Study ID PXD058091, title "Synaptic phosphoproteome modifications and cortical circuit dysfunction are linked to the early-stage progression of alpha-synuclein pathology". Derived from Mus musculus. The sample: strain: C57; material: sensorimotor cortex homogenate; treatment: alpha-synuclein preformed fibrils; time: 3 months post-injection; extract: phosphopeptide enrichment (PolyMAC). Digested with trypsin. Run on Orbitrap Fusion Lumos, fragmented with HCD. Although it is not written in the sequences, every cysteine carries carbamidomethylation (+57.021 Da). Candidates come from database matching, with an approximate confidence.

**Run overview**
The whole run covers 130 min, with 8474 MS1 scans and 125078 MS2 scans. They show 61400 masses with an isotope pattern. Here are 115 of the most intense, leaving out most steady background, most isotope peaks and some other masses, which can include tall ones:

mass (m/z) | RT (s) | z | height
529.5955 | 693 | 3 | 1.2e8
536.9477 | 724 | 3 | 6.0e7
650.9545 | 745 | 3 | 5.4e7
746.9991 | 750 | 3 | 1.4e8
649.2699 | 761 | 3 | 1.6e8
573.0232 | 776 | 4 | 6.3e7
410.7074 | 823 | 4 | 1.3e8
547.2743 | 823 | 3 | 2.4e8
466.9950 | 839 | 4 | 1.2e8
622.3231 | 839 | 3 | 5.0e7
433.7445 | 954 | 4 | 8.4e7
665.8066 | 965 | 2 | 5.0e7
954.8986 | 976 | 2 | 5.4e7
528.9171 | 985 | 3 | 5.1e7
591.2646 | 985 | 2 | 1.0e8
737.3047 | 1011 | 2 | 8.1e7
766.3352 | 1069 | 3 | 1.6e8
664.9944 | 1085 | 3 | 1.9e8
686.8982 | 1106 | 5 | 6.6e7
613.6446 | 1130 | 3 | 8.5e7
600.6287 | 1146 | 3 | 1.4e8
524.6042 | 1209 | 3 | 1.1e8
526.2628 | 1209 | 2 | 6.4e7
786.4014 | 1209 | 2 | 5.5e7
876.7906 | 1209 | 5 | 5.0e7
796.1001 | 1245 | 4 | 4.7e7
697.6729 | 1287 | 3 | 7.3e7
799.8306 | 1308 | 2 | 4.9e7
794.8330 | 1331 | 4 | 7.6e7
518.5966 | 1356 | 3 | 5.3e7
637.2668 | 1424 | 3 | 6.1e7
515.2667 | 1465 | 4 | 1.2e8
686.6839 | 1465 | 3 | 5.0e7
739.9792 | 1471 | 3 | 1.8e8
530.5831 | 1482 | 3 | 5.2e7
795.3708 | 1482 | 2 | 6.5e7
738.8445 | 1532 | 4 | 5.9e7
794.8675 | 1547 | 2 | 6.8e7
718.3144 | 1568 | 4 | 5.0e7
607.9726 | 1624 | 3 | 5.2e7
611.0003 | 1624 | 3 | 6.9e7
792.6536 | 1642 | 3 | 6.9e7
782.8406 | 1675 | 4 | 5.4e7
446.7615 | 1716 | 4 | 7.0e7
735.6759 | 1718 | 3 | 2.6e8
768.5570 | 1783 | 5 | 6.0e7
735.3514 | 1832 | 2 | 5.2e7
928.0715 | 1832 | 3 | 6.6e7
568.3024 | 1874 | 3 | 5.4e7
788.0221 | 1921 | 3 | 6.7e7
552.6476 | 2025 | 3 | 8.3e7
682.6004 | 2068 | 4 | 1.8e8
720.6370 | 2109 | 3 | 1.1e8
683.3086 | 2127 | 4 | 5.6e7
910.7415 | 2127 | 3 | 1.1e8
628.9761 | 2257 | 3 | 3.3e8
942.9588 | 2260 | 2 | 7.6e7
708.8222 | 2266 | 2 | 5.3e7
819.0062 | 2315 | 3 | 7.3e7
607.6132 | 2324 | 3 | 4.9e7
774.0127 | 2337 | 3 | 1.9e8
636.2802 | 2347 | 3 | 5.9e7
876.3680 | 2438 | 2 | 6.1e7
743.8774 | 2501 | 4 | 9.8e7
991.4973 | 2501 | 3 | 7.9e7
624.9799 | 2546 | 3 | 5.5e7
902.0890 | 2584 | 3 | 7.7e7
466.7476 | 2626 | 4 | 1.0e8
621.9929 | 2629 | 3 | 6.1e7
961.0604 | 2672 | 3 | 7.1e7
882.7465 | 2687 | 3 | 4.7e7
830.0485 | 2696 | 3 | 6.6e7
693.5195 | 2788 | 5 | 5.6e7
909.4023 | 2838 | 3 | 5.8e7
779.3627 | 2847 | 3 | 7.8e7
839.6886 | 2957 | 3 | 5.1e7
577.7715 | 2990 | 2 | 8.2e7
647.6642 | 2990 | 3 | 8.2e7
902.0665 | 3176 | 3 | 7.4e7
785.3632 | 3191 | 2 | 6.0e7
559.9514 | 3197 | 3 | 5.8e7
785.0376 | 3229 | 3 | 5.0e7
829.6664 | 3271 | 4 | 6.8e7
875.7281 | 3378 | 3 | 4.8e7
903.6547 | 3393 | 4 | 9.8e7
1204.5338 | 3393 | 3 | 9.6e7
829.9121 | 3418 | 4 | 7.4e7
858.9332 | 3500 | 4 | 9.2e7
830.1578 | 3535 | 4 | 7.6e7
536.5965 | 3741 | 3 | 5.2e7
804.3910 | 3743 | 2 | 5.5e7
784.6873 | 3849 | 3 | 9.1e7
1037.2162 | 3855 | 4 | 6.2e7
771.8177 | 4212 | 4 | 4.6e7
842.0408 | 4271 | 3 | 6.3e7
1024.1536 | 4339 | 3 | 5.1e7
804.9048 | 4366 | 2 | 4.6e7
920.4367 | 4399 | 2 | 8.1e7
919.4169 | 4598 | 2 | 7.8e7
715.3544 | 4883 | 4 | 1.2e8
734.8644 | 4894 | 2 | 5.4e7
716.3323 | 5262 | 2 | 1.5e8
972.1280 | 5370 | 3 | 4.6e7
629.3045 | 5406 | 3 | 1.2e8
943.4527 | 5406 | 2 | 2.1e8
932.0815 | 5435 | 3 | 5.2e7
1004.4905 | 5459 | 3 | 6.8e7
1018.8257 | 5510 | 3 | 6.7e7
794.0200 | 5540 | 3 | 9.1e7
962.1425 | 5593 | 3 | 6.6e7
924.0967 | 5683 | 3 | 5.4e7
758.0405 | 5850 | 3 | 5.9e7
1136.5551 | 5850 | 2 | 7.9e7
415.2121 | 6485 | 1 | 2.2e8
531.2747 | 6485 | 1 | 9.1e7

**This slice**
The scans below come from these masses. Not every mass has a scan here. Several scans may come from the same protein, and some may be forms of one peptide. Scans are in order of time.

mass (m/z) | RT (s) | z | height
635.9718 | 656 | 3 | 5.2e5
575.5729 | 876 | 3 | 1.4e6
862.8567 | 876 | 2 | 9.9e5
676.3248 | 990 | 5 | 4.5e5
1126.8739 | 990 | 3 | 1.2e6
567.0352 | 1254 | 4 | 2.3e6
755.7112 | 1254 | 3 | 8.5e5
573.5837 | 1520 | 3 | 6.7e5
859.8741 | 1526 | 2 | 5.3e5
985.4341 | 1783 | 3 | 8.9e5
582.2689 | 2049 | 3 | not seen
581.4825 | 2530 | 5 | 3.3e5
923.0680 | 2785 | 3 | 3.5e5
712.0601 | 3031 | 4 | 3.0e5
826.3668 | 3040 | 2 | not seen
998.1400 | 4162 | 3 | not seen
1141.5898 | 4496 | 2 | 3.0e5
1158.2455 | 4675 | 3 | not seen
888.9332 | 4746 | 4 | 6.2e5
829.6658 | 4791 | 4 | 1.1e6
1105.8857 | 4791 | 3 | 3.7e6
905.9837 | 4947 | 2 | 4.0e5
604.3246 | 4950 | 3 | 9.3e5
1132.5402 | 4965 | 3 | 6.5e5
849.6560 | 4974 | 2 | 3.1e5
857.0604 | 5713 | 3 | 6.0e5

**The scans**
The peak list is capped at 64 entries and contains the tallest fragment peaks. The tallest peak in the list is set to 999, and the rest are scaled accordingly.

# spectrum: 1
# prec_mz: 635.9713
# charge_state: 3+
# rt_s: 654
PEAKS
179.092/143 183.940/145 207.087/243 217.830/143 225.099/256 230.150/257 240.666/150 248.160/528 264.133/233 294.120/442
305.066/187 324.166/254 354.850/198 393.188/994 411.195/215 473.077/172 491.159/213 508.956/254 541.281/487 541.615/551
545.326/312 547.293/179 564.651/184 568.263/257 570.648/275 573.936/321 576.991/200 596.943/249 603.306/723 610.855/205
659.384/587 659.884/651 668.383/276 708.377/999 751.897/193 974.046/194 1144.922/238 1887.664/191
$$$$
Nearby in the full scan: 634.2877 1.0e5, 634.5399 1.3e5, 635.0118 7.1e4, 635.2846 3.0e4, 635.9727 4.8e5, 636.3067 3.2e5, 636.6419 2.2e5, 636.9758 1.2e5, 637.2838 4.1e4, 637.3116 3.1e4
Call: VSHS[Phospho]PPPKQRS[Phospho]PTVTK
Confidence: favoured
Alternatives: VS[Phospho]HSPPPKQRS[Phospho]PTVTK, outside chance
The site of the modification is ambiguous.
From: Serine/arginine repetitive matrix protein 1 (Srrm1, Q52KI8)
Annotated peaks for the leading candidate:
207.09: SH-H2O internal
225.10: SH internal
230.15: y(2)-H2O
248.16: y(2)
305.07: HS[Phospho] internal
324.17: b(3)
393.19: b(4)-H3PO4
491.16: b(4)
545.33: y(5)
573.94: y(14)+++
603.31: precursor-H3PO4+++
610.86: y(11)-H3PO4++
659.38: y(12)-H3PO4++
659.88: y(12)-H3PO4++ isotope
708.38: y(12)++

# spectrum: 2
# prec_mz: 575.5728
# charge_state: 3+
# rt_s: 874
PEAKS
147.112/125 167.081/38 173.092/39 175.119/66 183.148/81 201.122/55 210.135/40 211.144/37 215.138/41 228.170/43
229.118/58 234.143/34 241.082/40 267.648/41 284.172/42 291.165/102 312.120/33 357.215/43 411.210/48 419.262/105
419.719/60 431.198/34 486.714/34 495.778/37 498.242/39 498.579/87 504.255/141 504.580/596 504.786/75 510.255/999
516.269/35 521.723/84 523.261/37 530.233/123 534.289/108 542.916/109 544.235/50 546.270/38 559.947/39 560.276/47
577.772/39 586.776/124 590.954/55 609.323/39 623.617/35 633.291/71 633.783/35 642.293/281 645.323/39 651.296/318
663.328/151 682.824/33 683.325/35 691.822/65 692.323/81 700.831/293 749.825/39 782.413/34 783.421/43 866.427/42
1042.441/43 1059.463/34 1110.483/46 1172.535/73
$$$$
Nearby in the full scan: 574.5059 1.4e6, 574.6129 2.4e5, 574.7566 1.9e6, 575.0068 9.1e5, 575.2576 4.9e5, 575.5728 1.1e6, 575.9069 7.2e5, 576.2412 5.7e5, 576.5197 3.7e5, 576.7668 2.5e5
Call: KVELS[Phospho]ES[Phospho]EEDKGSK
Confidence: secure
Alternatives: -
From: Serine/arginine repetitive matrix protein 1 (Srrm1, Q52KI8)
Annotated peaks:
147.11: y(1)
210.14: y(4)++
211.14: b(2)-NH3
228.17: b(2)
234.14: y(2)
267.65: y(5)++
291.17: y(3)
357.22: b(3)
419.26: y(4)
431.20: y(8)-H3PO4++
516.27: y(5)-H2O
534.29: y(5)
542.92: precursor-H3PO4+++
645.32: y(6)-H2O
663.33: y(6)
749.83: y(13)-H3PO4++

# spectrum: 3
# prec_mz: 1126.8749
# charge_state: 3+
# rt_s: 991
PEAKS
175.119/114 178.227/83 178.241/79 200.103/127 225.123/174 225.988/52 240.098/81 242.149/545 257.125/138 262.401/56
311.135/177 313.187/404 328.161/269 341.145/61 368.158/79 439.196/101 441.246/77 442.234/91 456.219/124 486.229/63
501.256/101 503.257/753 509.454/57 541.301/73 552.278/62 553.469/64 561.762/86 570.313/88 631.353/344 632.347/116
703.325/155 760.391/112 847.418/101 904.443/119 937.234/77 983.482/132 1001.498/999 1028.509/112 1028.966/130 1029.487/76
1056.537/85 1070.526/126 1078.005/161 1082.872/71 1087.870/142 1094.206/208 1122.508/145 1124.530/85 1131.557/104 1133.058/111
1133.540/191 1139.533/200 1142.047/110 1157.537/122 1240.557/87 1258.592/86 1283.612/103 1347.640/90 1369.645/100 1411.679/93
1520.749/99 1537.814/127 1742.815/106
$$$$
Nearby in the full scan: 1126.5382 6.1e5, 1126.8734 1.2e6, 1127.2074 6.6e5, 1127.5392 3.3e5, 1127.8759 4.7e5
Call: IQAQQQATKPSKEVSGPNETSS[Phospho]PGSEKPSGSR isolated at M+1
Confidence: probable
Alternatives: -
From: SRC kinase signaling inhibitor 1 (Srcin1, Q9QWI6)
Annotated peaks:
175.12: y(1)
200.10: QA internal
225.12: b(2)-NH3
242.15: b(2)
257.13: QQ internal
313.19: b(3)
328.16: QAQ internal
341.15: PNE internal
441.25: b(4)
456.22: QAQQ internal
486.23: y(5)-NH3
501.26: y(10)++
503.26: y(5)
541.30: PSKEV internal
552.28: b(5)-NH3
631.35: y(6)
760.39: y(7)
847.42: y(8)
904.44: y(9)
983.48: y(10)-H2O
1001.50: y(10)
1070.53: y(11)-H3PO4
1142.05: y(23)-H3PO4++
1157.54: y(12)-H3PO4
1258.59: y(13)-H3PO4
1537.81: b(14)
1742.82: y(18)-H3PO4

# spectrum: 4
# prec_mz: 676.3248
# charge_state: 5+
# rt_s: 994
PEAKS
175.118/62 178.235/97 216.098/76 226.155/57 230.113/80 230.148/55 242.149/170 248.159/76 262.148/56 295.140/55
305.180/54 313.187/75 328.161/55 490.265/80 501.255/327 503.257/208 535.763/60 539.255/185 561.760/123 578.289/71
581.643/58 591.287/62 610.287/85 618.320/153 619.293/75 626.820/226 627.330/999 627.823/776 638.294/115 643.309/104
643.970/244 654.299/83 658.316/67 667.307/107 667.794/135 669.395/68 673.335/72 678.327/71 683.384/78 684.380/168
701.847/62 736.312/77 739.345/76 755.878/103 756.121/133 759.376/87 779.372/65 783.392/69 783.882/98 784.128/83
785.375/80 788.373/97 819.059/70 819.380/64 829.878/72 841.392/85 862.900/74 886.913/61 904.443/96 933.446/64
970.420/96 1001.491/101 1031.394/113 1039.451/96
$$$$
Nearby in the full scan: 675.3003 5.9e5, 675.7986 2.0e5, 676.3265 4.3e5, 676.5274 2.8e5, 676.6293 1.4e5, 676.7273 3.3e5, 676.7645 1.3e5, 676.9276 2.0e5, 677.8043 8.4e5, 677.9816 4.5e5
Call: IQAQQQATKPSKEVSGPNETSS[Phospho]PGSEKPSGSR
Confidence: favoured
Alternatives: IQAQQQATKPSKEVS[Phospho]GPNETSSPGSEKPSGSR, outside chance; IQAQQQATKPSKEVSGPNETS[Phospho]SPGSEKPSGSR, outside chance
The site of the modification is ambiguous.
From: SRC kinase signaling inhibitor 1 (Srcin1, Q9QWI6)
Annotated peaks for the leading candidate:
175.12: y(1)
242.15: b(2)
262.15: y(2)
313.19: b(3)
490.27: b(9)-H2O++
501.26: y(10)++
503.26: y(5)
535.76: y(11)-H3PO4++
904.44: y(9)
970.42: y(19)++
1001.49: y(10)

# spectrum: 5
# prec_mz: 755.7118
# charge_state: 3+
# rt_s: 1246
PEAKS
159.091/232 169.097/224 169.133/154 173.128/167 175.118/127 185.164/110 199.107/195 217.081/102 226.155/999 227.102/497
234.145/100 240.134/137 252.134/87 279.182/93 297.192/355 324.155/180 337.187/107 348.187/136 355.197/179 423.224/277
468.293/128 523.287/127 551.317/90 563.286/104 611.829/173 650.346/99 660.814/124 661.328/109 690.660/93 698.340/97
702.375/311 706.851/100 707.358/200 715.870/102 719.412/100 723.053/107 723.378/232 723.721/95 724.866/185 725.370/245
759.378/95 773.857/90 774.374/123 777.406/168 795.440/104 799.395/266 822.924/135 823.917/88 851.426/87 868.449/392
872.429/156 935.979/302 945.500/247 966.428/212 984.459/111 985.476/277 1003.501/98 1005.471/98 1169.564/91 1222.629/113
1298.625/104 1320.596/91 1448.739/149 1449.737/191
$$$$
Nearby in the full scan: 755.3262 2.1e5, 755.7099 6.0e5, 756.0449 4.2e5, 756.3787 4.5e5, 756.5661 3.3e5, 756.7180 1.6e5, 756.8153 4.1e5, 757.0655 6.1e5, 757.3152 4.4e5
Call: APKPEPVPEPKEPS[Phospho]PEKNSK
Confidence: probable
Alternatives: -
From: Serine/arginine repetitive matrix protein 1 (Srrm1, Q52KI8)
Annotated peaks:
169.10: b(2)
234.15: y(2)
279.18: b(3)-H2O
297.19: b(3)
324.16: PEP internal
337.19: KPE-H2O internal
348.19: y(3)
355.20: KPE internal
423.22: PEPV internal
523.29: b(5)
611.83: y(11)-H3PO4++
650.35: b(12)++
660.81: y(11)++
702.38: y(6)
719.41: b(7)
723.05: precursor-H3PO4+++
724.87: y(13)-H3PO4++
725.37: y(13)-H3PO4++ isotope
773.86: y(13)++
822.92: y(15)-H3PO4++
868.45: y(8)-H3PO4
935.98: y(17)-H3PO4++
945.50: b(9)
966.43: y(8)
1222.63: y(11)-H3PO4
1448.74: y(13)-H3PO4
1449.74: y(13)-H3PO4 isotope

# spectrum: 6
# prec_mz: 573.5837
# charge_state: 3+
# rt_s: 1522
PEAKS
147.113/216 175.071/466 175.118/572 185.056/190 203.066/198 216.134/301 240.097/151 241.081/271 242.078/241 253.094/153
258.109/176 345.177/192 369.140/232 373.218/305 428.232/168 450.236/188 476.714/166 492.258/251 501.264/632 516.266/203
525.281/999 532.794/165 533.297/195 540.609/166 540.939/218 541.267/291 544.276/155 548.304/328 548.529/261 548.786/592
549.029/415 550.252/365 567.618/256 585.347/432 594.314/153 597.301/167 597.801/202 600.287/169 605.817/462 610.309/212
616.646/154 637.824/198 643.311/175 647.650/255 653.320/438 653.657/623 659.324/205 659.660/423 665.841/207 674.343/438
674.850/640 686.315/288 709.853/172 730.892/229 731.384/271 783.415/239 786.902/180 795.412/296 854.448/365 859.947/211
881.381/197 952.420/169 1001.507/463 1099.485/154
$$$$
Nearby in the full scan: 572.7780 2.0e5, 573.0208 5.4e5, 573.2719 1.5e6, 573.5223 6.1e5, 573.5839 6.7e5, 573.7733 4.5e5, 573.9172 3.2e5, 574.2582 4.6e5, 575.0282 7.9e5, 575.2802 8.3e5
Call: DSGSSSVFAES[Phospho]PGGKAR
Confidence: secure
Alternatives: -
From: SRC kinase signaling inhibitor 1 (Srcin1, Q9QWI6)
Annotated peaks:
175.07: a(2)
175.12: y(1)
185.06: b(2)-H2O
203.07: b(2)
242.08: b(3)-H2O
476.71: y(9)++
501.26: y(10)-H3PO4++
550.25: y(10)++
585.35: y(6)
594.31: y(12)-H3PO4++
637.82: y(13)-H3PO4++
643.31: y(12)++
709.85: y(15)-H3PO4++
783.42: y(8)-H3PO4
854.45: y(9)-H3PO4
881.38: y(8)
952.42: y(9)
1001.51: y(10)-H3PO4
1099.49: y(10)

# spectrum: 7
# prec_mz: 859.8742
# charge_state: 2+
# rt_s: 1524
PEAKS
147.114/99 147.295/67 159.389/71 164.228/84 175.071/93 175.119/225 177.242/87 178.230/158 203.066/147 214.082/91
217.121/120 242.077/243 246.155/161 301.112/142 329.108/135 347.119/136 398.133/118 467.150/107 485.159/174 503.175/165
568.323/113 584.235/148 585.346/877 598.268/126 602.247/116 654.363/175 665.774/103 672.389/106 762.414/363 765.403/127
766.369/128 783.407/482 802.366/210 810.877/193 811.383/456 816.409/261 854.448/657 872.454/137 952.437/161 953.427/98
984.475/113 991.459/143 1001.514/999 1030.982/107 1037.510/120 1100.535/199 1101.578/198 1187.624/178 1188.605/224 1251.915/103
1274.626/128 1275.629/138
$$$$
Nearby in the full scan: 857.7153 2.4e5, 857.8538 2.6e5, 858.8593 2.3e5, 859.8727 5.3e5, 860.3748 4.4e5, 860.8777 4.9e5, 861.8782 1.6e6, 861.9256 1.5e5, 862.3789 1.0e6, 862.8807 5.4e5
Same neutral mass as scan 6, in a different charge state and at about the same time. Recurring here: scan 6's b(2), y(1) and y(6).
Call: DSGSSSVFAES[Phospho]PGGKAR
Confidence: secure
Alternatives: -
From: SRC kinase signaling inhibitor 1 (Srcin1, Q9QWI6)
Annotated peaks:
175.07: a(2)
175.12: y(1)
203.07: b(2)
242.08: b(3)-H2O
246.16: y(2)
329.11: b(4)-H2O
347.12: b(4)
503.18: b(6)-H2O
568.32: y(6)-NH3
585.35: y(6)
602.25: b(7)-H2O
654.36: y(7)-H3PO4
783.41: y(8)-H3PO4
802.37: y(16)++
810.88: precursor-H3PO4++
854.45: y(9)-H3PO4
1001.51: y(10)-H3PO4
1187.62: y(12)-H3PO4

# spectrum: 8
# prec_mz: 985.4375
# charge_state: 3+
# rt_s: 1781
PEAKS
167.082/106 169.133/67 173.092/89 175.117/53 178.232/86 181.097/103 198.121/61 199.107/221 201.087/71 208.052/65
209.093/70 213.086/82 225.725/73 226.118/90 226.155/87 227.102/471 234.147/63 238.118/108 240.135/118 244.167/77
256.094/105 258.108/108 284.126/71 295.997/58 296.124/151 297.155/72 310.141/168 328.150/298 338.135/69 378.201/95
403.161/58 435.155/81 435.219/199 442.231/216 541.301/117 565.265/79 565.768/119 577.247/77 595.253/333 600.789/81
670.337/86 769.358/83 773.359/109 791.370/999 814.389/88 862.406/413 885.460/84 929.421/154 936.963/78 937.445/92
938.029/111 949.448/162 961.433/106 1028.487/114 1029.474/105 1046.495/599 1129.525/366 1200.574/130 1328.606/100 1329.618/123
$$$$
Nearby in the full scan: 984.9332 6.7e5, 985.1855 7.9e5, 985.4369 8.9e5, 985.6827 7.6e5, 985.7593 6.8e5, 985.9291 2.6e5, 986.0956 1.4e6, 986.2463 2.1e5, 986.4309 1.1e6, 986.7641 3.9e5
Call: GSEPETPSEKVEGSNGAAT[Phospho]PSAPVCGSGSK
Confidence: probable
Alternatives: -
From: SRC kinase signaling inhibitor 1 (Srcin1, Q9QWI6)
Annotated peaks:
181.10: TP-H2O internal
199.11: TP internal
209.09: EP-H2O internal
227.10: EP internal
234.15: y(2)
256.09: b(3)-H2O
310.14: PET-H2O internal
328.15: PET internal
378.20: y(4)
435.22: y(5)
442.23: PSEK internal
541.30: PSEKV internal
565.27: y(12)-H3PO4++
577.25: y(6)-H2O
595.25: y(6)
600.79: y(13)-H3PO4++
773.36: y(8)-H2O
791.37: y(8)
862.41: y(9)
949.45: y(10)
1028.49: y(11)-H2O
1029.47: y(11)-NH3
1046.50: y(11)
1129.53: y(12)-H3PO4
1200.57: y(13)-H3PO4
1328.61: y(15)-H3PO4
1329.62: y(15)-H3PO4 isotope

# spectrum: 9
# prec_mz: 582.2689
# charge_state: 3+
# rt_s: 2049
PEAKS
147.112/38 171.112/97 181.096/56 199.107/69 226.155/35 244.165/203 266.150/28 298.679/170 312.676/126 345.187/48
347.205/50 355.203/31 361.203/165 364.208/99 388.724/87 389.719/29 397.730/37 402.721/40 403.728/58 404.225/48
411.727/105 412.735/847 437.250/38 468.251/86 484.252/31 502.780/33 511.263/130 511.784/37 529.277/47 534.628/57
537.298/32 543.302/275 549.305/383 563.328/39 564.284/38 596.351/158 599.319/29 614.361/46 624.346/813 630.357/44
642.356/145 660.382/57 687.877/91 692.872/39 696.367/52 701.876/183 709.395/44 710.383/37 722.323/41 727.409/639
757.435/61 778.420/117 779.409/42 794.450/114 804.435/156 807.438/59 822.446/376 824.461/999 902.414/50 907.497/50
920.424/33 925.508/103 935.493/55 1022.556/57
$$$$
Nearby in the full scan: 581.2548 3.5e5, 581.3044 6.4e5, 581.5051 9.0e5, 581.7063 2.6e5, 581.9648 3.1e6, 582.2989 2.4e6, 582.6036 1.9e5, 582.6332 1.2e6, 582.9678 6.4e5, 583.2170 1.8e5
Call: S[Phospho]PS[Phospho]PAPPPPPPPPPPR
Confidence: uncertain
Alternatives: -
From: Serine/arginine repetitive matrix protein 1 (Srrm1, Q52KI8), if the peptide is right
Annotated peaks:
563.33: y(5)
660.38: y(6)
757.44: y(7)

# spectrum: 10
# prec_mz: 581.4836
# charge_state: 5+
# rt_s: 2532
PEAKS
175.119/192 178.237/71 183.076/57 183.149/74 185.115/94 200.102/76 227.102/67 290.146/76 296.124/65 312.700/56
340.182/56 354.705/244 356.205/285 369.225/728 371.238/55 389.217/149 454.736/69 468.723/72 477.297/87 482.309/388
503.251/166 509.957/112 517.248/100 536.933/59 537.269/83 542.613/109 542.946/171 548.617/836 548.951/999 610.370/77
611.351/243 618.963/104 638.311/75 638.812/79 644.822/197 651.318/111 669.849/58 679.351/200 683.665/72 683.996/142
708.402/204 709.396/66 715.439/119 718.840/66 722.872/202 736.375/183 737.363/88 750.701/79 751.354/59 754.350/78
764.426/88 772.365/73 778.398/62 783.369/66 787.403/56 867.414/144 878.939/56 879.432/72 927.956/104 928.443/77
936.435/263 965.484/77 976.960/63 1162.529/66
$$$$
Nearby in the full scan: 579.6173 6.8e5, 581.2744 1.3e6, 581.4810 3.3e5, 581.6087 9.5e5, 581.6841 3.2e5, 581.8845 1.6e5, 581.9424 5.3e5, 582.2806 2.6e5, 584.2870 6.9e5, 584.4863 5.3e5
Call: LADVSAPSGGPPPPHSPYSGPPSRGS[Phospho]PVR
Confidence: uncertain
Alternatives: LADVSAPSGGPPPPHSPY[Phospho]SGPPSRGSPVR, outside chance; LADVSAPSGGPPPPHSPYS[Phospho]GPPSRGSPVR, outside chance; LADVSAPSGGPPPPHSPYSGPPS[Phospho]RGSPVR, outside chance
The site of the modification is ambiguous.
From: SRC kinase signaling inhibitor 1 (Srcin1, Q9QWI6)
Annotated peaks for the leading candidate:
175.12: y(1)
371.24: y(3)
618.96: y(17)+++
651.32: y(18)+++
669.85: y(13)-H3PO4++
683.67: y(19)+++
684.00: y(19)+++ isotope
718.84: y(13)++
750.70: y(22)+++
751.35: y(6)
878.94: y(17)-H3PO4++
936.44: b(20)++

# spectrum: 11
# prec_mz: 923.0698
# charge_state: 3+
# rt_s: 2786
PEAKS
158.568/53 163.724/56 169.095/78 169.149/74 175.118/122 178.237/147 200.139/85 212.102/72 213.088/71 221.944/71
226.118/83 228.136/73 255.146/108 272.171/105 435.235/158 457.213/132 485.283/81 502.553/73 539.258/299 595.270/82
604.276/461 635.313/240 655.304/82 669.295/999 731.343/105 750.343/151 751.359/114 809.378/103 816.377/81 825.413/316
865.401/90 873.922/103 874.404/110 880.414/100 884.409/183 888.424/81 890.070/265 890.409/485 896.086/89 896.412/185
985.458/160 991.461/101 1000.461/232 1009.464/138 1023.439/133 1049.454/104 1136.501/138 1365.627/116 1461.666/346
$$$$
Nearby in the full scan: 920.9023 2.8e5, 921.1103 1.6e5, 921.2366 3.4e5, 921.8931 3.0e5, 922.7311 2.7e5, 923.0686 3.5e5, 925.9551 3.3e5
Call: GNAPSQDPERSS[Phospho]PPMLSADDAEYPR
Confidence: uncertain
Alternatives: GNAPS[Phospho]QDPERSSPPMLSADDAEYPR, outside chance; GNAPSQDPERS[Phospho]SPPMLSADDAEYPR, outside chance
The site of the modification is ambiguous.
From: a variant or close relative of SRC kinase signaling inhibitor 1 (Srcin1, Q9QWI6)
Annotated peaks for the leading candidate:
175.12: y(1)
255.15: y(2)-NH3
272.17: y(2)
435.24: y(3)
635.31: y(5)
731.34: y(13)++
750.34: y(6)
809.38: y(15)-H3PO4++
890.41: precursor-H3PO4+++
1000.46: y(18)-H3PO4++
1023.44: y(9)
1049.45: y(18)++
1136.50: y(10)
1461.67: y(13)

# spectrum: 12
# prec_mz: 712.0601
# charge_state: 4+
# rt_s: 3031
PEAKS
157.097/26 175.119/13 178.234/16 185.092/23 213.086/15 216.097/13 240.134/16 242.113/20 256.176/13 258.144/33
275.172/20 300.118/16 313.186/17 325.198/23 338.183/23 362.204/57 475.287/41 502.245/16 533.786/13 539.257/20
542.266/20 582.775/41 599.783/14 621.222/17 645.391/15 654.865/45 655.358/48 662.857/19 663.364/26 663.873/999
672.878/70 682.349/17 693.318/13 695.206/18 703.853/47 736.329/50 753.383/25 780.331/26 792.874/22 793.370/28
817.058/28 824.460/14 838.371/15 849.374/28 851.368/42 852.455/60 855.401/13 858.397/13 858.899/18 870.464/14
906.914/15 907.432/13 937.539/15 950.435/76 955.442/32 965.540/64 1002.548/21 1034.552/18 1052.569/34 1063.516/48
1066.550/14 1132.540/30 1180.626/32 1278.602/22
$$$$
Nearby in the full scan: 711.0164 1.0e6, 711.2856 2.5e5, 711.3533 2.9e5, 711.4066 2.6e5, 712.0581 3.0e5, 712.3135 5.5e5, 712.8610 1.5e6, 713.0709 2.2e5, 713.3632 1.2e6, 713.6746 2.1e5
Call: SPDPERSS[Phospho]PPMLSADDAEYPREYR
Confidence: favoured
Alternatives: SPDPERS[Phospho]SPPMLSADDAEYPREYR, outside chance
The site of the modification is ambiguous.
From: a variant or close relative of SRC kinase signaling inhibitor 1 (Srcin1, Q9QWI6)
Annotated peaks for the leading candidate:
157.10: a(2)
175.12: y(1)
185.09: b(2)
300.12: b(3)
338.18: y(2)
542.27: y(8)++
599.78: y(9)++
736.33: y(12)++
792.87: y(13)++
793.37: y(13)++ isotope
838.37: b(8)-H3PO4
849.37: y(21)+++
858.40: y(14)++
858.90: y(14)++ isotope
906.91: y(15)++
955.44: y(16)++

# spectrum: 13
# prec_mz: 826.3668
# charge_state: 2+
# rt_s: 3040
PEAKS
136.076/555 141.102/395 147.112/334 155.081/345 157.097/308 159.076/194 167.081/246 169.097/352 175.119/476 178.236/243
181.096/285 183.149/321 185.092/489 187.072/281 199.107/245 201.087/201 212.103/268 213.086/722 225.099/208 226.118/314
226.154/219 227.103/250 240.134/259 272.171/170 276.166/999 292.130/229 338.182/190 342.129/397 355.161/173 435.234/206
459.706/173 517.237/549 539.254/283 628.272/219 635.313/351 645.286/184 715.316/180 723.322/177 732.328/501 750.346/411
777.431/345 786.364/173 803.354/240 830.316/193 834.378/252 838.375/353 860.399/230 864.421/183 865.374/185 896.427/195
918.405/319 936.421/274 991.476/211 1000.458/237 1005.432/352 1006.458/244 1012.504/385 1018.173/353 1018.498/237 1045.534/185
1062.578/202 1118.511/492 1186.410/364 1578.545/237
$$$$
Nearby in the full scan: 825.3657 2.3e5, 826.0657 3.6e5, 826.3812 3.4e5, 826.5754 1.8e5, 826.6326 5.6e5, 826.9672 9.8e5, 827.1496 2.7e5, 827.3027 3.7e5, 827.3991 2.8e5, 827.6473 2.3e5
Call: SSPPM[Oxidation]LSADDAEYPR
Confidence: secure
Alternatives: -
From: SRC kinase signaling inhibitor 1 (Srcin1, Q9QWI6)
Annotated peaks:
136.08: imm. Y
175.12: y(1)
272.17: y(2)
435.23: y(3)
459.71: y(8)-H2O++
635.31: y(5)
732.33: y(6)-H2O
750.35: y(6)
865.37: y(7)
918.41: y(8)-H2O
1005.43: y(9)-H2O
1118.51: y(10)-H2O

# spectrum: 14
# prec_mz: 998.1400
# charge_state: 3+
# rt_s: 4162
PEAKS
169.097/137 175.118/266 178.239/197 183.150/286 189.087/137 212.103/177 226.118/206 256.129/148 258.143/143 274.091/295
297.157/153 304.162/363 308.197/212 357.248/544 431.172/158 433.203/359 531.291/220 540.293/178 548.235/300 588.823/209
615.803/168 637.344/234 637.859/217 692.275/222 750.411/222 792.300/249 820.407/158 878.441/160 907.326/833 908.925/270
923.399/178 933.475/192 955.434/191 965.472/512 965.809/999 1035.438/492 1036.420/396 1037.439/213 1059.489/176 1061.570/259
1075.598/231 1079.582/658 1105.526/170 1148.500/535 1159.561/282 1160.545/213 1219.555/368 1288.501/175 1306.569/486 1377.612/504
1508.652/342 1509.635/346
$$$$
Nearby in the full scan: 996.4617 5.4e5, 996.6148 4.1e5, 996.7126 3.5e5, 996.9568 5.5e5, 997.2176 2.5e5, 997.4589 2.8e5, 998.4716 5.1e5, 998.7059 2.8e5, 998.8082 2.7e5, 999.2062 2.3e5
Call: AVS[Phospho]EVVRPASTPPIMASAIKDEDDEER
Confidence: uncertain
Alternatives: AVSEVVRPAS[Phospho]TPPIMASAIKDEDDEER, outside chance; AVSEVVRPAST[Phospho]PPIMASAIKDEDDEER, outside chance
The site of the modification is ambiguous.
From: SRC kinase signaling inhibitor 1 (Srcin1, Q9QWI6)
Annotated peaks for the leading candidate:
169.10: PA internal
175.12: y(1)
189.09: ST internal
256.13: PAS internal
304.16: y(2)
308.20: PPI internal
433.20: y(3)
540.29: b(11)-H3PO4++
548.24: y(4)
588.82: b(12)-H3PO4++
637.34: b(13)-H3PO4++
792.30: y(6)
878.44: b(17)-H2O++
907.33: y(7)
965.47: precursor-H3PO4+++
965.81: precursor-H3PO4+++ isotope
1035.44: y(8)
1059.49: b(10)-NH3
1079.58: b(11)-H3PO4
1148.50: y(9)
1159.56: b(11)-H2O
1160.55: b(11)-NH3
1219.56: y(10)
1306.57: y(11)
1377.61: y(12)
1508.65: y(13)

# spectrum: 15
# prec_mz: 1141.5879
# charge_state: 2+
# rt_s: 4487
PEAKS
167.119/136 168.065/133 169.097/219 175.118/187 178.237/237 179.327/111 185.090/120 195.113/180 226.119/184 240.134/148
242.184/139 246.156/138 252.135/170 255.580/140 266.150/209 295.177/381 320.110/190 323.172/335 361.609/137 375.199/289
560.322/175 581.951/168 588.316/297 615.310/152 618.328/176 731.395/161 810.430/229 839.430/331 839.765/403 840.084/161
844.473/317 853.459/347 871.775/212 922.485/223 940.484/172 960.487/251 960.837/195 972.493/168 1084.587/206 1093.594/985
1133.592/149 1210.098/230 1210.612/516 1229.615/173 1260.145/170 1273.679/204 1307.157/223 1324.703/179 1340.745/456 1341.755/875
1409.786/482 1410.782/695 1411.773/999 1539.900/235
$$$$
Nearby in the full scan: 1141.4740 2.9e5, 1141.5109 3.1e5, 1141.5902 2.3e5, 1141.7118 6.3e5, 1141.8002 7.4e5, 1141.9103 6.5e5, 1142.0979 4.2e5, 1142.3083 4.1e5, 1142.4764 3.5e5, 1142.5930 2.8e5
Call: LTMGMLKS[Phospho]PNTAILIKDEAR
Confidence: probable
Alternatives: -
From: SRC kinase signaling inhibitor 1 (Srcin1, Q9QWI6)
Annotated peaks:
175.12: y(1)
246.16: y(2)
375.20: y(3)
618.33: y(5)
731.40: y(6)
844.47: y(7)
940.48: y(16)++
960.49: y(17)-NH3++
1340.75: y(12)
1409.79: y(13)-H3PO4
1410.78: y(13)-H3PO4 isotope

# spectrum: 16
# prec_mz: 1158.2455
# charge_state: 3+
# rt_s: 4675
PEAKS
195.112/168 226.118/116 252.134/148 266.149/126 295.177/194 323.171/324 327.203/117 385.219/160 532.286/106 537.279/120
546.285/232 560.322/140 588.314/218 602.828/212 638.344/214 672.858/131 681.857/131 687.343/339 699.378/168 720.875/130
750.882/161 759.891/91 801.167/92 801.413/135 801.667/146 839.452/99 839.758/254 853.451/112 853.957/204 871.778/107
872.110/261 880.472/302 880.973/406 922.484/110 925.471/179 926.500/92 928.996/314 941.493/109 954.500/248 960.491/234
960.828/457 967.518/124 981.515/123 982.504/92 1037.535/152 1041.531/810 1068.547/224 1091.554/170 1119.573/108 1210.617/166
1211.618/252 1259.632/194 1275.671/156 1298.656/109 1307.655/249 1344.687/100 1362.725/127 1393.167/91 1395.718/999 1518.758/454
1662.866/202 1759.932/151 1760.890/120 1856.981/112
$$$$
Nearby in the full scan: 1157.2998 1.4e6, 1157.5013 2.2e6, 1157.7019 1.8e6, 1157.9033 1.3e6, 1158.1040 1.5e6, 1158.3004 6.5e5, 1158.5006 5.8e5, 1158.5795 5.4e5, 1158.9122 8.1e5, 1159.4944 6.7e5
Call: RLN[Deamidated]NLS[Phospho]PASHLASSSPPPGLPSGLPSGLPSGSPSR
Confidence: probable
Alternatives: RLNN[Deamidated]LS[Phospho]PASHLASSSPPPGLPSGLPSGLPSGSPSR, outside chance
From: SRC kinase signaling inhibitor 1 (Srcin1, Q9QWI6)
Annotated peaks for the leading candidate:
252.13: y(5)++
385.22: b(3)
537.28: b(10)-H3PO4++
672.86: b(13)-H3PO4++
687.34: y(7)
759.89: b(15)-H3PO4++
880.47: y(19)++
880.97: y(19)++ isotope
929.00: y(20)++
1041.53: y(11)
1298.66: y(14)
1344.69: b(13)-H3PO4
1395.72: y(15)
1518.76: b(15)-H3PO4
1662.87: y(18)
1759.93: y(19)
1856.98: y(20)

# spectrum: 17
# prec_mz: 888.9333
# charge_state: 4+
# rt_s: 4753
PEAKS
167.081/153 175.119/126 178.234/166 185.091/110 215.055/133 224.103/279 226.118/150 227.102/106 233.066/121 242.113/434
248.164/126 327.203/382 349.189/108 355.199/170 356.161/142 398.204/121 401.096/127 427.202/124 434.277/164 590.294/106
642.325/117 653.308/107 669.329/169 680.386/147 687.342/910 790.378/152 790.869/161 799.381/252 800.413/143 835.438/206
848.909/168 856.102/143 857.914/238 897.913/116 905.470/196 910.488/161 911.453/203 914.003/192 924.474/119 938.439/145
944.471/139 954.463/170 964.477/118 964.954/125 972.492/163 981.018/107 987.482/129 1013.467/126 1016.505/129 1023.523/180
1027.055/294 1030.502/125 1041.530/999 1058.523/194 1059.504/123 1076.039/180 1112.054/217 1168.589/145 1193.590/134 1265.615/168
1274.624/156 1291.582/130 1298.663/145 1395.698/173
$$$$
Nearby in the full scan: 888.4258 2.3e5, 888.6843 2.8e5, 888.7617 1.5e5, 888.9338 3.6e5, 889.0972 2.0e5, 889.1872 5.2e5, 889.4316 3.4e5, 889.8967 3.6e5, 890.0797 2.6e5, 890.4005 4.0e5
Call: RLNNLS[Phospho]PASHLASSS[Phospho]PPPGLPSGLPSGLPSGSPSR isolated at M+1
Confidence: uncertain
Alternatives: RLNNLS[Phospho]PAS[Phospho]HLASSSPPPGLPSGLPSGLPSGSPSR isolated at M+1, outside chance; RLNNLS[Phospho]PASHLAS[Phospho]SSPPPGLPSGLPSGLPSGSPSR isolated at M+1, outside chance; RLNNLS[Phospho]PASHLASS[Phospho]SPPPGLPSGLPSGLPSGSPSR isolated at M+1, outside chance
The site of the modification is ambiguous.
From: SRC kinase signaling inhibitor 1 (Srcin1, Q9QWI6), if the peptide is right
Annotated peaks for the leading candidate:
175.12: y(1)
224.10: PSG-H2O internal
242.11: PSG internal
349.19: PPPG internal
355.20: GLPS internal
590.29: y(6)
642.33: b(11)++
669.33: y(7)-H2O
680.39: b(6)-H3PO4
687.34: y(7)
799.38: b(15)-H3PO4++
800.41: y(8)
944.47: y(10)
1013.47: b(19)-H2O++
1023.52: y(11)-H2O
1041.53: y(11)
1265.62: b(11)-H2O
1298.66: y(14)
1395.70: y(15)

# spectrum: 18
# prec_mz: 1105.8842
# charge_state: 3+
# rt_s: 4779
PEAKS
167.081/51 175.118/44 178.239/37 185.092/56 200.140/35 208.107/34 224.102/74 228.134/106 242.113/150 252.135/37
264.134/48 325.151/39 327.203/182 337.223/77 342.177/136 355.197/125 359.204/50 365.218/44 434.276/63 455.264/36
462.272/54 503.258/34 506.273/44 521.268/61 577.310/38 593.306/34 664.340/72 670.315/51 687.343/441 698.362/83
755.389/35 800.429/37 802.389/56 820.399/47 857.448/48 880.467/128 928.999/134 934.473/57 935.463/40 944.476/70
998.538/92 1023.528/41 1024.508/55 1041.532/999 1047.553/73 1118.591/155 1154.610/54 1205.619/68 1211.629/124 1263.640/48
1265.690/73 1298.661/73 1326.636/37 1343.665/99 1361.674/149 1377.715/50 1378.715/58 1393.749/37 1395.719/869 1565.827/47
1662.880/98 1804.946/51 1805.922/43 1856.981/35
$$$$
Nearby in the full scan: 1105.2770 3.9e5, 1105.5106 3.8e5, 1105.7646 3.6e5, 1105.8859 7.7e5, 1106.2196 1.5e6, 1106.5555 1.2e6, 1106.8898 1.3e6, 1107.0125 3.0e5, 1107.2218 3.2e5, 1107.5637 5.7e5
Against scan 16, the neutral mass is about 157.08 Da lighter. Recurring here: scan 16's y(7), y(11), y(14), y(15), y(18), y(19)++, y(20) and y(20)++. Shifted by that mass: scan 16's b(3) to 228.13 (b(2) here).
Call: LNNLSPASHLASSS[Phospho]PPPGLPSGLPSGLPSGSPSR
Confidence: favoured
Alternatives: LNNLSPASHLASS[Phospho]SPPPGLPSGLPSGLPSGSPSR, outside chance
The site of the modification is ambiguous.
From: SRC kinase signaling inhibitor 1 (Srcin1, Q9QWI6)
Annotated peaks for the leading candidate:
167.08: SP-H2O internal
175.12: y(1)
185.09: SP internal
200.14: a(2)
224.10: PSG-H2O internal
228.13: b(2)
242.11: PSG internal
252.14: y(5)++
325.15: b(3)-NH3
342.18: b(3)
355.20: GLPS internal
359.20: y(3)
365.22: PPGL internal
455.26: b(4)
462.27: PPPGL internal
503.26: y(5)
506.27: PASHL internal
521.27: y(11)++
577.31: PASHLA internal
670.32: y(7)-NH3
687.34: y(7)
698.36: y(15)++
800.43: y(8)
857.45: y(9)
880.47: y(19)++
929.00: y(20)++
934.47: b(9)
944.48: y(10)
1023.53: y(11)-H2O
1024.51: y(11)-NH3
1041.53: y(11)
1047.55: b(10)
1118.59: b(11)
1154.61: y(12)
1205.62: b(12)
1211.63: y(13)
1298.66: y(14)
1361.67: b(14)-H3PO4
1377.72: y(15)-H2O
1378.72: y(15)-NH3
1395.72: y(15)
1565.83: y(17)
1662.88: y(18)
1856.98: y(20)

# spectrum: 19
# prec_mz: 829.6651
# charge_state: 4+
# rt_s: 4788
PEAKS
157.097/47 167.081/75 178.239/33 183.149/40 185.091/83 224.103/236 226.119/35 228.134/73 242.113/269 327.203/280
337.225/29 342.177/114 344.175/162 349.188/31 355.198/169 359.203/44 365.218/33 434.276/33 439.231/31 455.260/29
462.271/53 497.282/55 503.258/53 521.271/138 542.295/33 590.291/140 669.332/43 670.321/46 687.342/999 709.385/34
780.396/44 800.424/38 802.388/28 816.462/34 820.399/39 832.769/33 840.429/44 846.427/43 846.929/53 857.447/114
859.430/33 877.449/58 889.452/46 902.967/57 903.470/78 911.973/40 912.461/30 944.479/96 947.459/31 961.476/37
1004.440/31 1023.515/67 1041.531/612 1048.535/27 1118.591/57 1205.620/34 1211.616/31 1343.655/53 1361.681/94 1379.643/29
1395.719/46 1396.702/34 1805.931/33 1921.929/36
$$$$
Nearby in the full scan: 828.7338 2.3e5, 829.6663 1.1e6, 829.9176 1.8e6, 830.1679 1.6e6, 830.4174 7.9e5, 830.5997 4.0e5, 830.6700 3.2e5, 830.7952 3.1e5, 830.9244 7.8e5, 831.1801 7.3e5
Relative to scan 16, this peptide measures about 157.08 Da lighter. The peaks in common include that scan's y(7), y(11) and y(15). Shifted by that mass: that scan's b(3) to 228.13 (b(2) here).
Call: LNNLSPASHLASSS[Phospho]PPPGLPSGLPSGLPSGSPSR
Confidence: favoured
Alternatives: LNNLSPASHLASS[Phospho]SPPPGLPSGLPSGLPSGSPSR, outside chance
The site of the modification is ambiguous.
From: SRC kinase signaling inhibitor 1 (Srcin1, Q9QWI6)
Annotated peaks for the leading candidate:
157.10: SP-CO internal
167.08: SP-H2O internal
185.09: SP internal
224.10: PSG-H2O internal
228.13: b(2)
242.11: PSG internal
342.18: b(3)
344.18: y(7)++
349.19: PPPG internal
355.20: GLPS internal
359.20: y(3)
365.22: PPGL internal
455.26: b(4)
462.27: PPPGL internal
503.26: y(5)
521.27: y(11)++
542.30: b(5)
590.29: y(6)
669.33: y(7)-H2O
670.32: y(7)-NH3
687.34: y(7)
780.40: b(8)-NH3
800.42: y(8)
857.45: y(9)
911.97: b(19)-H3PO4++
944.48: y(10)
1023.52: y(11)-H2O
1041.53: y(11)
1118.59: b(11)
1205.62: b(12)
1361.68: b(14)-H3PO4
1395.72: y(15)

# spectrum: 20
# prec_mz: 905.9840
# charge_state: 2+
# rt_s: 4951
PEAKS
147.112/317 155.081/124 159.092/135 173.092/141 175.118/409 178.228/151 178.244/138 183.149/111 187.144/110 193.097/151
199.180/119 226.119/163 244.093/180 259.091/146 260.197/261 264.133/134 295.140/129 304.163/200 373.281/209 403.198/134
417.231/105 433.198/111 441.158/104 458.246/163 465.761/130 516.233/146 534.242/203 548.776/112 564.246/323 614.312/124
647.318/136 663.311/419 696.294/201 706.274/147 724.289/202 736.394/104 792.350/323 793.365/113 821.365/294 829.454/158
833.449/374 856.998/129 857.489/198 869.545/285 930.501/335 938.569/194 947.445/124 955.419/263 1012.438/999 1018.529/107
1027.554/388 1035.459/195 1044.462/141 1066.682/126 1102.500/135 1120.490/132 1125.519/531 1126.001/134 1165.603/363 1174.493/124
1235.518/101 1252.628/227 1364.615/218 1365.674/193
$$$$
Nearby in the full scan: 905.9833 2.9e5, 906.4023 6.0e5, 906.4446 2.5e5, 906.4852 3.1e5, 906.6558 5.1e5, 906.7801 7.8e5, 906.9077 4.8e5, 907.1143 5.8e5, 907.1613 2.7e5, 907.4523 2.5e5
Call: LTMGMLKS[Phospho]PNTAILIK
Confidence: secure
Alternatives: -
From: SRC kinase signaling inhibitor 1 (Srcin1, Q9QWI6)
Annotated peaks:
147.11: y(1)
187.14: a(2)
260.20: y(2)
373.28: y(3)
403.20: b(4)
516.23: b(5)-H2O
534.24: b(5)
614.31: b(12)-H3PO4++
647.32: b(6)
663.31: b(12)++
857.00: precursor-H3PO4++
869.55: y(8)
938.57: y(9)-H3PO4
1018.53: y(9)-H2O

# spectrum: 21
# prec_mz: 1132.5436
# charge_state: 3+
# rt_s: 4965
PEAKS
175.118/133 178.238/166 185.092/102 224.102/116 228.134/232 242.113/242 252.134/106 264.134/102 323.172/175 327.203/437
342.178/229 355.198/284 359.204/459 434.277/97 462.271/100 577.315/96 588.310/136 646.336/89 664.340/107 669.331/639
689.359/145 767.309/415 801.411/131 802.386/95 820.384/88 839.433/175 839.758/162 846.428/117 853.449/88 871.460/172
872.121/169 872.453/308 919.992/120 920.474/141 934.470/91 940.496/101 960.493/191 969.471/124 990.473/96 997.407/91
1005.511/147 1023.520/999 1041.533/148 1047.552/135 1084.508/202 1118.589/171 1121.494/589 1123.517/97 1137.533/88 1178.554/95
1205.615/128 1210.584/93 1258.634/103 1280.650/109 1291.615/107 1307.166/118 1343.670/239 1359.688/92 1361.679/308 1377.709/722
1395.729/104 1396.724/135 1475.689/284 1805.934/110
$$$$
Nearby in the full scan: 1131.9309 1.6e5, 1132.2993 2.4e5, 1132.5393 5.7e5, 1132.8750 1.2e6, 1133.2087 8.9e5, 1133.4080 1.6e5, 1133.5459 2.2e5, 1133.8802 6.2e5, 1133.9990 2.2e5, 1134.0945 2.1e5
Call: LNNLSPASHLASSS[Phospho]PPPGLPSGLPSGLPSGS[Phospho]PSR
Confidence: favoured
Alternatives: LNNLSPASHLASS[Phospho]SPPPGLPSGLPSGLPSGS[Phospho]PSR, outside chance; LNNLSPASHLASSS[Phospho]PPPGLPSGLPSGLPS[Phospho]GSPSR, outside chance
The site of the modification is ambiguous.
From: SRC kinase signaling inhibitor 1 (Srcin1, Q9QWI6)
Annotated peaks for the leading candidate:
175.12: y(1)
185.09: SP internal
224.10: PSG-H2O internal
228.13: b(2)
242.11: PSG internal
252.13: PPG internal
342.18: b(3)
355.20: GLPS internal
359.20: y(3)
462.27: PPPGL internal
669.33: y(7)-H3PO4
689.36: y(15)-H3PO4++
767.31: y(7)
839.43: y(9)-H3PO4
871.46: y(19)-H3PO4++
919.99: y(20)-H3PO4++
934.47: b(9)
960.49: b(20)-H3PO4++
1023.52: y(11)-H3PO4
1047.55: b(10)
1118.59: b(11)
1121.49: y(11)
1205.62: b(12)
1280.65: y(14)-H3PO4
1291.62: y(13)
1361.68: b(14)-H3PO4
1377.71: y(15)-H3PO4
1475.69: y(15)

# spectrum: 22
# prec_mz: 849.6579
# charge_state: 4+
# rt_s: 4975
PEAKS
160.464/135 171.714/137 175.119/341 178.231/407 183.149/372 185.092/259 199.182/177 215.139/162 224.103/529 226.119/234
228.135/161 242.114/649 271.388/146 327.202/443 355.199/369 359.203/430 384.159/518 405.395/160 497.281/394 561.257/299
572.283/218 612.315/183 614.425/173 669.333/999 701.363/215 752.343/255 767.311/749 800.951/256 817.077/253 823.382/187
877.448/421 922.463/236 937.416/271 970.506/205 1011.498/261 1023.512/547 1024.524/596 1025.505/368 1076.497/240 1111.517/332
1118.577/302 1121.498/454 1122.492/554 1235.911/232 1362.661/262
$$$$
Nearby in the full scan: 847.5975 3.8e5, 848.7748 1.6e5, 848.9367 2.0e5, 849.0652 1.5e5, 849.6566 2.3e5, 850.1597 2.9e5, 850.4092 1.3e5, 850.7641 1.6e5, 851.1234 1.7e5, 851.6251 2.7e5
Call: LNNLS[Phospho]PASHLASSSPPPGLPSGLPSGLPSGS[Phospho]PSR
Confidence: outside chance
Alternatives: LNNLSPASHLASSS[Phospho]PPPGLPSGLPSGLPSGS[Phospho]PSR, outside chance; LNNLS[Phospho]PASHLASSSPPPGLPSGLPSGLPS[Phospho]GSPSR, outside chance
The site of the modification is ambiguous.
From: SRC kinase signaling inhibitor 1 (Srcin1, Q9QWI6), if the peptide is right
Annotated peaks for the leading candidate:
175.12: y(1)
224.10: PSG-H2O internal
228.14: b(2)
242.11: PSG internal
355.20: GLPS internal
359.20: y(3)
384.16: y(7)++
561.26: y(11)++
572.28: y(6)-H3PO4
669.33: y(7)-H3PO4
767.31: y(7)
937.42: y(9)
1023.51: y(11)-H3PO4
1024.52: y(11)-H3PO4 isotope
1121.50: y(11)
1122.49: y(11) isotope

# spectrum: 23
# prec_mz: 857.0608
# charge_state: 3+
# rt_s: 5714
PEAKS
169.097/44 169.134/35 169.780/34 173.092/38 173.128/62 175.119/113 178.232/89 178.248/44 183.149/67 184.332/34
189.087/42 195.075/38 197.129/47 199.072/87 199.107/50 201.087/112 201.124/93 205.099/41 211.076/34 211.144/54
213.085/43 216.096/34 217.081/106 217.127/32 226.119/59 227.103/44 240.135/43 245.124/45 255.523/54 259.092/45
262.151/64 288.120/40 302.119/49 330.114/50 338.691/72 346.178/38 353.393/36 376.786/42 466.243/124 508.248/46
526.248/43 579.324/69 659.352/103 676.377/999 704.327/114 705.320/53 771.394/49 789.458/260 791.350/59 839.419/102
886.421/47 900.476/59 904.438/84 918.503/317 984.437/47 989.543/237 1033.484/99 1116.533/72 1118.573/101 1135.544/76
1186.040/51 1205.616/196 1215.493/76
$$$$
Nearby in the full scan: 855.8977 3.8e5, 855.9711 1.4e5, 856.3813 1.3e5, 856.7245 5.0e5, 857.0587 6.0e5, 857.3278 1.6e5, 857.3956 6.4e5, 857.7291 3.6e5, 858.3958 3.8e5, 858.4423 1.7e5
Call: LSYAS[Phospho]AESLETMSEAELPLGFSR isolated at M+1
Confidence: favoured
Alternatives: LSYASAES[Phospho]LETMSEAELPLGFSR isolated at M+1, outside chance; LS[Phospho]YASAESLETMSEAELPLGFSR isolated at M+1, outside chance
The site of the modification is ambiguous.
From: SRC kinase signaling inhibitor 1 (Srcin1, Q9QWI6)
Annotated peaks for the leading candidate:
173.09: AE-CO internal
173.13: a(2)
175.12: y(1)
183.15: LP-CO internal
189.09: ES-CO internal
199.07: ES-H2O internal
201.09: AE internal
201.12: b(2)
211.14: LP internal
217.08: ES internal
245.12: y(2)-NH3
262.15: y(2)
288.12: AES internal
338.69: y(6)++
346.18: b(3)-H2O
466.24: y(4)
579.32: y(5)
659.35: y(6)-NH3
676.38: y(6)
704.33: b(7)-H3PO4
789.46: y(7)
791.35: b(8)-H3PO4
904.44: b(9)-H3PO4
918.50: y(8)
989.54: y(9)
1033.48: b(10)-H3PO4
1118.57: y(10)
1135.54: y(21)-H3PO4++
1205.62: y(11)

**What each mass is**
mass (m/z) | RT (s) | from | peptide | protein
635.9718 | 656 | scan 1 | VSHS[Phospho]PPPKQRS[Phospho]PTVTK (site uncertain) | Srrm1
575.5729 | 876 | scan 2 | KVELS[Phospho]ES[Phospho]EEDKGSK | Srrm1
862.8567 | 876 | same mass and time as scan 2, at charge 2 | KVELS[Phospho]ES[Phospho]EEDKGSK | Srrm1
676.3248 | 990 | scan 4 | IQAQQQATKPSKEVSGPNETSS[Phospho]PGSEKPSGSR (site uncertain) | Srcin1
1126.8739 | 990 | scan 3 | IQAQQQATKPSKEVSGPNETSS[Phospho]PGSEKPSGSR isolated at M+1 | Srcin1
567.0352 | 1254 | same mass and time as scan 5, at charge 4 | APKPEPVPEPKEPS[Phospho]PEKNSK | Srrm1
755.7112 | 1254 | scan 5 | APKPEPVPEPKEPS[Phospho]PEKNSK | Srrm1
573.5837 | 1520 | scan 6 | DSGSSSVFAES[Phospho]PGGKAR | Srcin1
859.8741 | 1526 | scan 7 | DSGSSSVFAES[Phospho]PGGKAR | Srcin1
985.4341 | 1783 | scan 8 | GSEPETPSEKVEGSNGAAT[Phospho]PSAPVCGSGSK | Srcin1
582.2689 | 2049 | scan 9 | S[Phospho]PS[Phospho]PAPPPPPPPPPPR (uncertain) | Srrm1, if the peptide is right
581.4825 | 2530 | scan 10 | LADVSAPSGGPPPPHSPYSGPPSRGS[Phospho]PVR (site uncertain) | Srcin1
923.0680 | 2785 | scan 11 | GNAPSQDPERSS[Phospho]PPMLSADDAEYPR (site uncertain) | a variant or close relative of Srcin1
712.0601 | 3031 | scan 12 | SPDPERSS[Phospho]PPMLSADDAEYPREYR (site uncertain) | a variant or close relative of Srcin1
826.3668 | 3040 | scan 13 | SSPPM[Oxidation]LSADDAEYPR | Srcin1
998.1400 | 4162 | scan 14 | AVS[Phospho]EVVRPASTPPIMASAIKDEDDEER (site uncertain) | Srcin1
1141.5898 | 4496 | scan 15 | LTMGMLKS[Phospho]PNTAILIKDEAR | Srcin1
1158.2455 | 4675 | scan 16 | RLN[Deamidated]NLS[Phospho]PASHLASSSPPPGLPSGLPSGLPSGSPSR | Srcin1
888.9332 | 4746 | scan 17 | RLNNLS[Phospho]PASHLASSS[Phospho]PPPGLPSGLPSGLPSGSPSR isolated at M+1 (only a guess) | Srcin1, if the peptide is right
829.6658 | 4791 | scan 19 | LNNLSPASHLASSS[Phospho]PPPGLPSGLPSGLPSGSPSR (site uncertain) | Srcin1
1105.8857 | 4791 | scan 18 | LNNLSPASHLASSS[Phospho]PPPGLPSGLPSGLPSGSPSR (site uncertain) | Srcin1
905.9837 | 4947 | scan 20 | LTMGMLKS[Phospho]PNTAILIK | Srcin1
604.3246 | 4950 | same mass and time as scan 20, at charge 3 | LTMGMLKS[Phospho]PNTAILIK | Srcin1
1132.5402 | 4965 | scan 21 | LNNLSPASHLASSS[Phospho]PPPGLPSGLPSGLPSGS[Phospho]PSR (site uncertain) | Srcin1
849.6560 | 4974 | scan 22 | LNNLS[Phospho]PASHLASSSPPPGLPSGLPSGLPSGS[Phospho]PSR (only a guess) | Srcin1, if the peptide is right
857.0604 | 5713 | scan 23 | LSYAS[Phospho]AESLETMSEAELPLGFSR isolated at M+1 (site uncertain) | Srcin1

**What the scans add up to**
- Scans 1, 2 and 5: 3 peptides of Serine/arginine repetitive matrix protein 1 (Srrm1, Q52KI8). These scans cover residues 247-266, 457-470 and 654-669 of its 946 residues. Scan 9 may belong here too.
- Scans 3, 4, 6, 7, 8, 10, 11, 12, 13, 14, 15, 16, 18, 19, 20, 21 and 23: 13 peptides of SRC kinase signaling inhibitor 1 (Srcin1, Q9QWI6) or of its close relatives. Scans 17 and 22 may belong here too.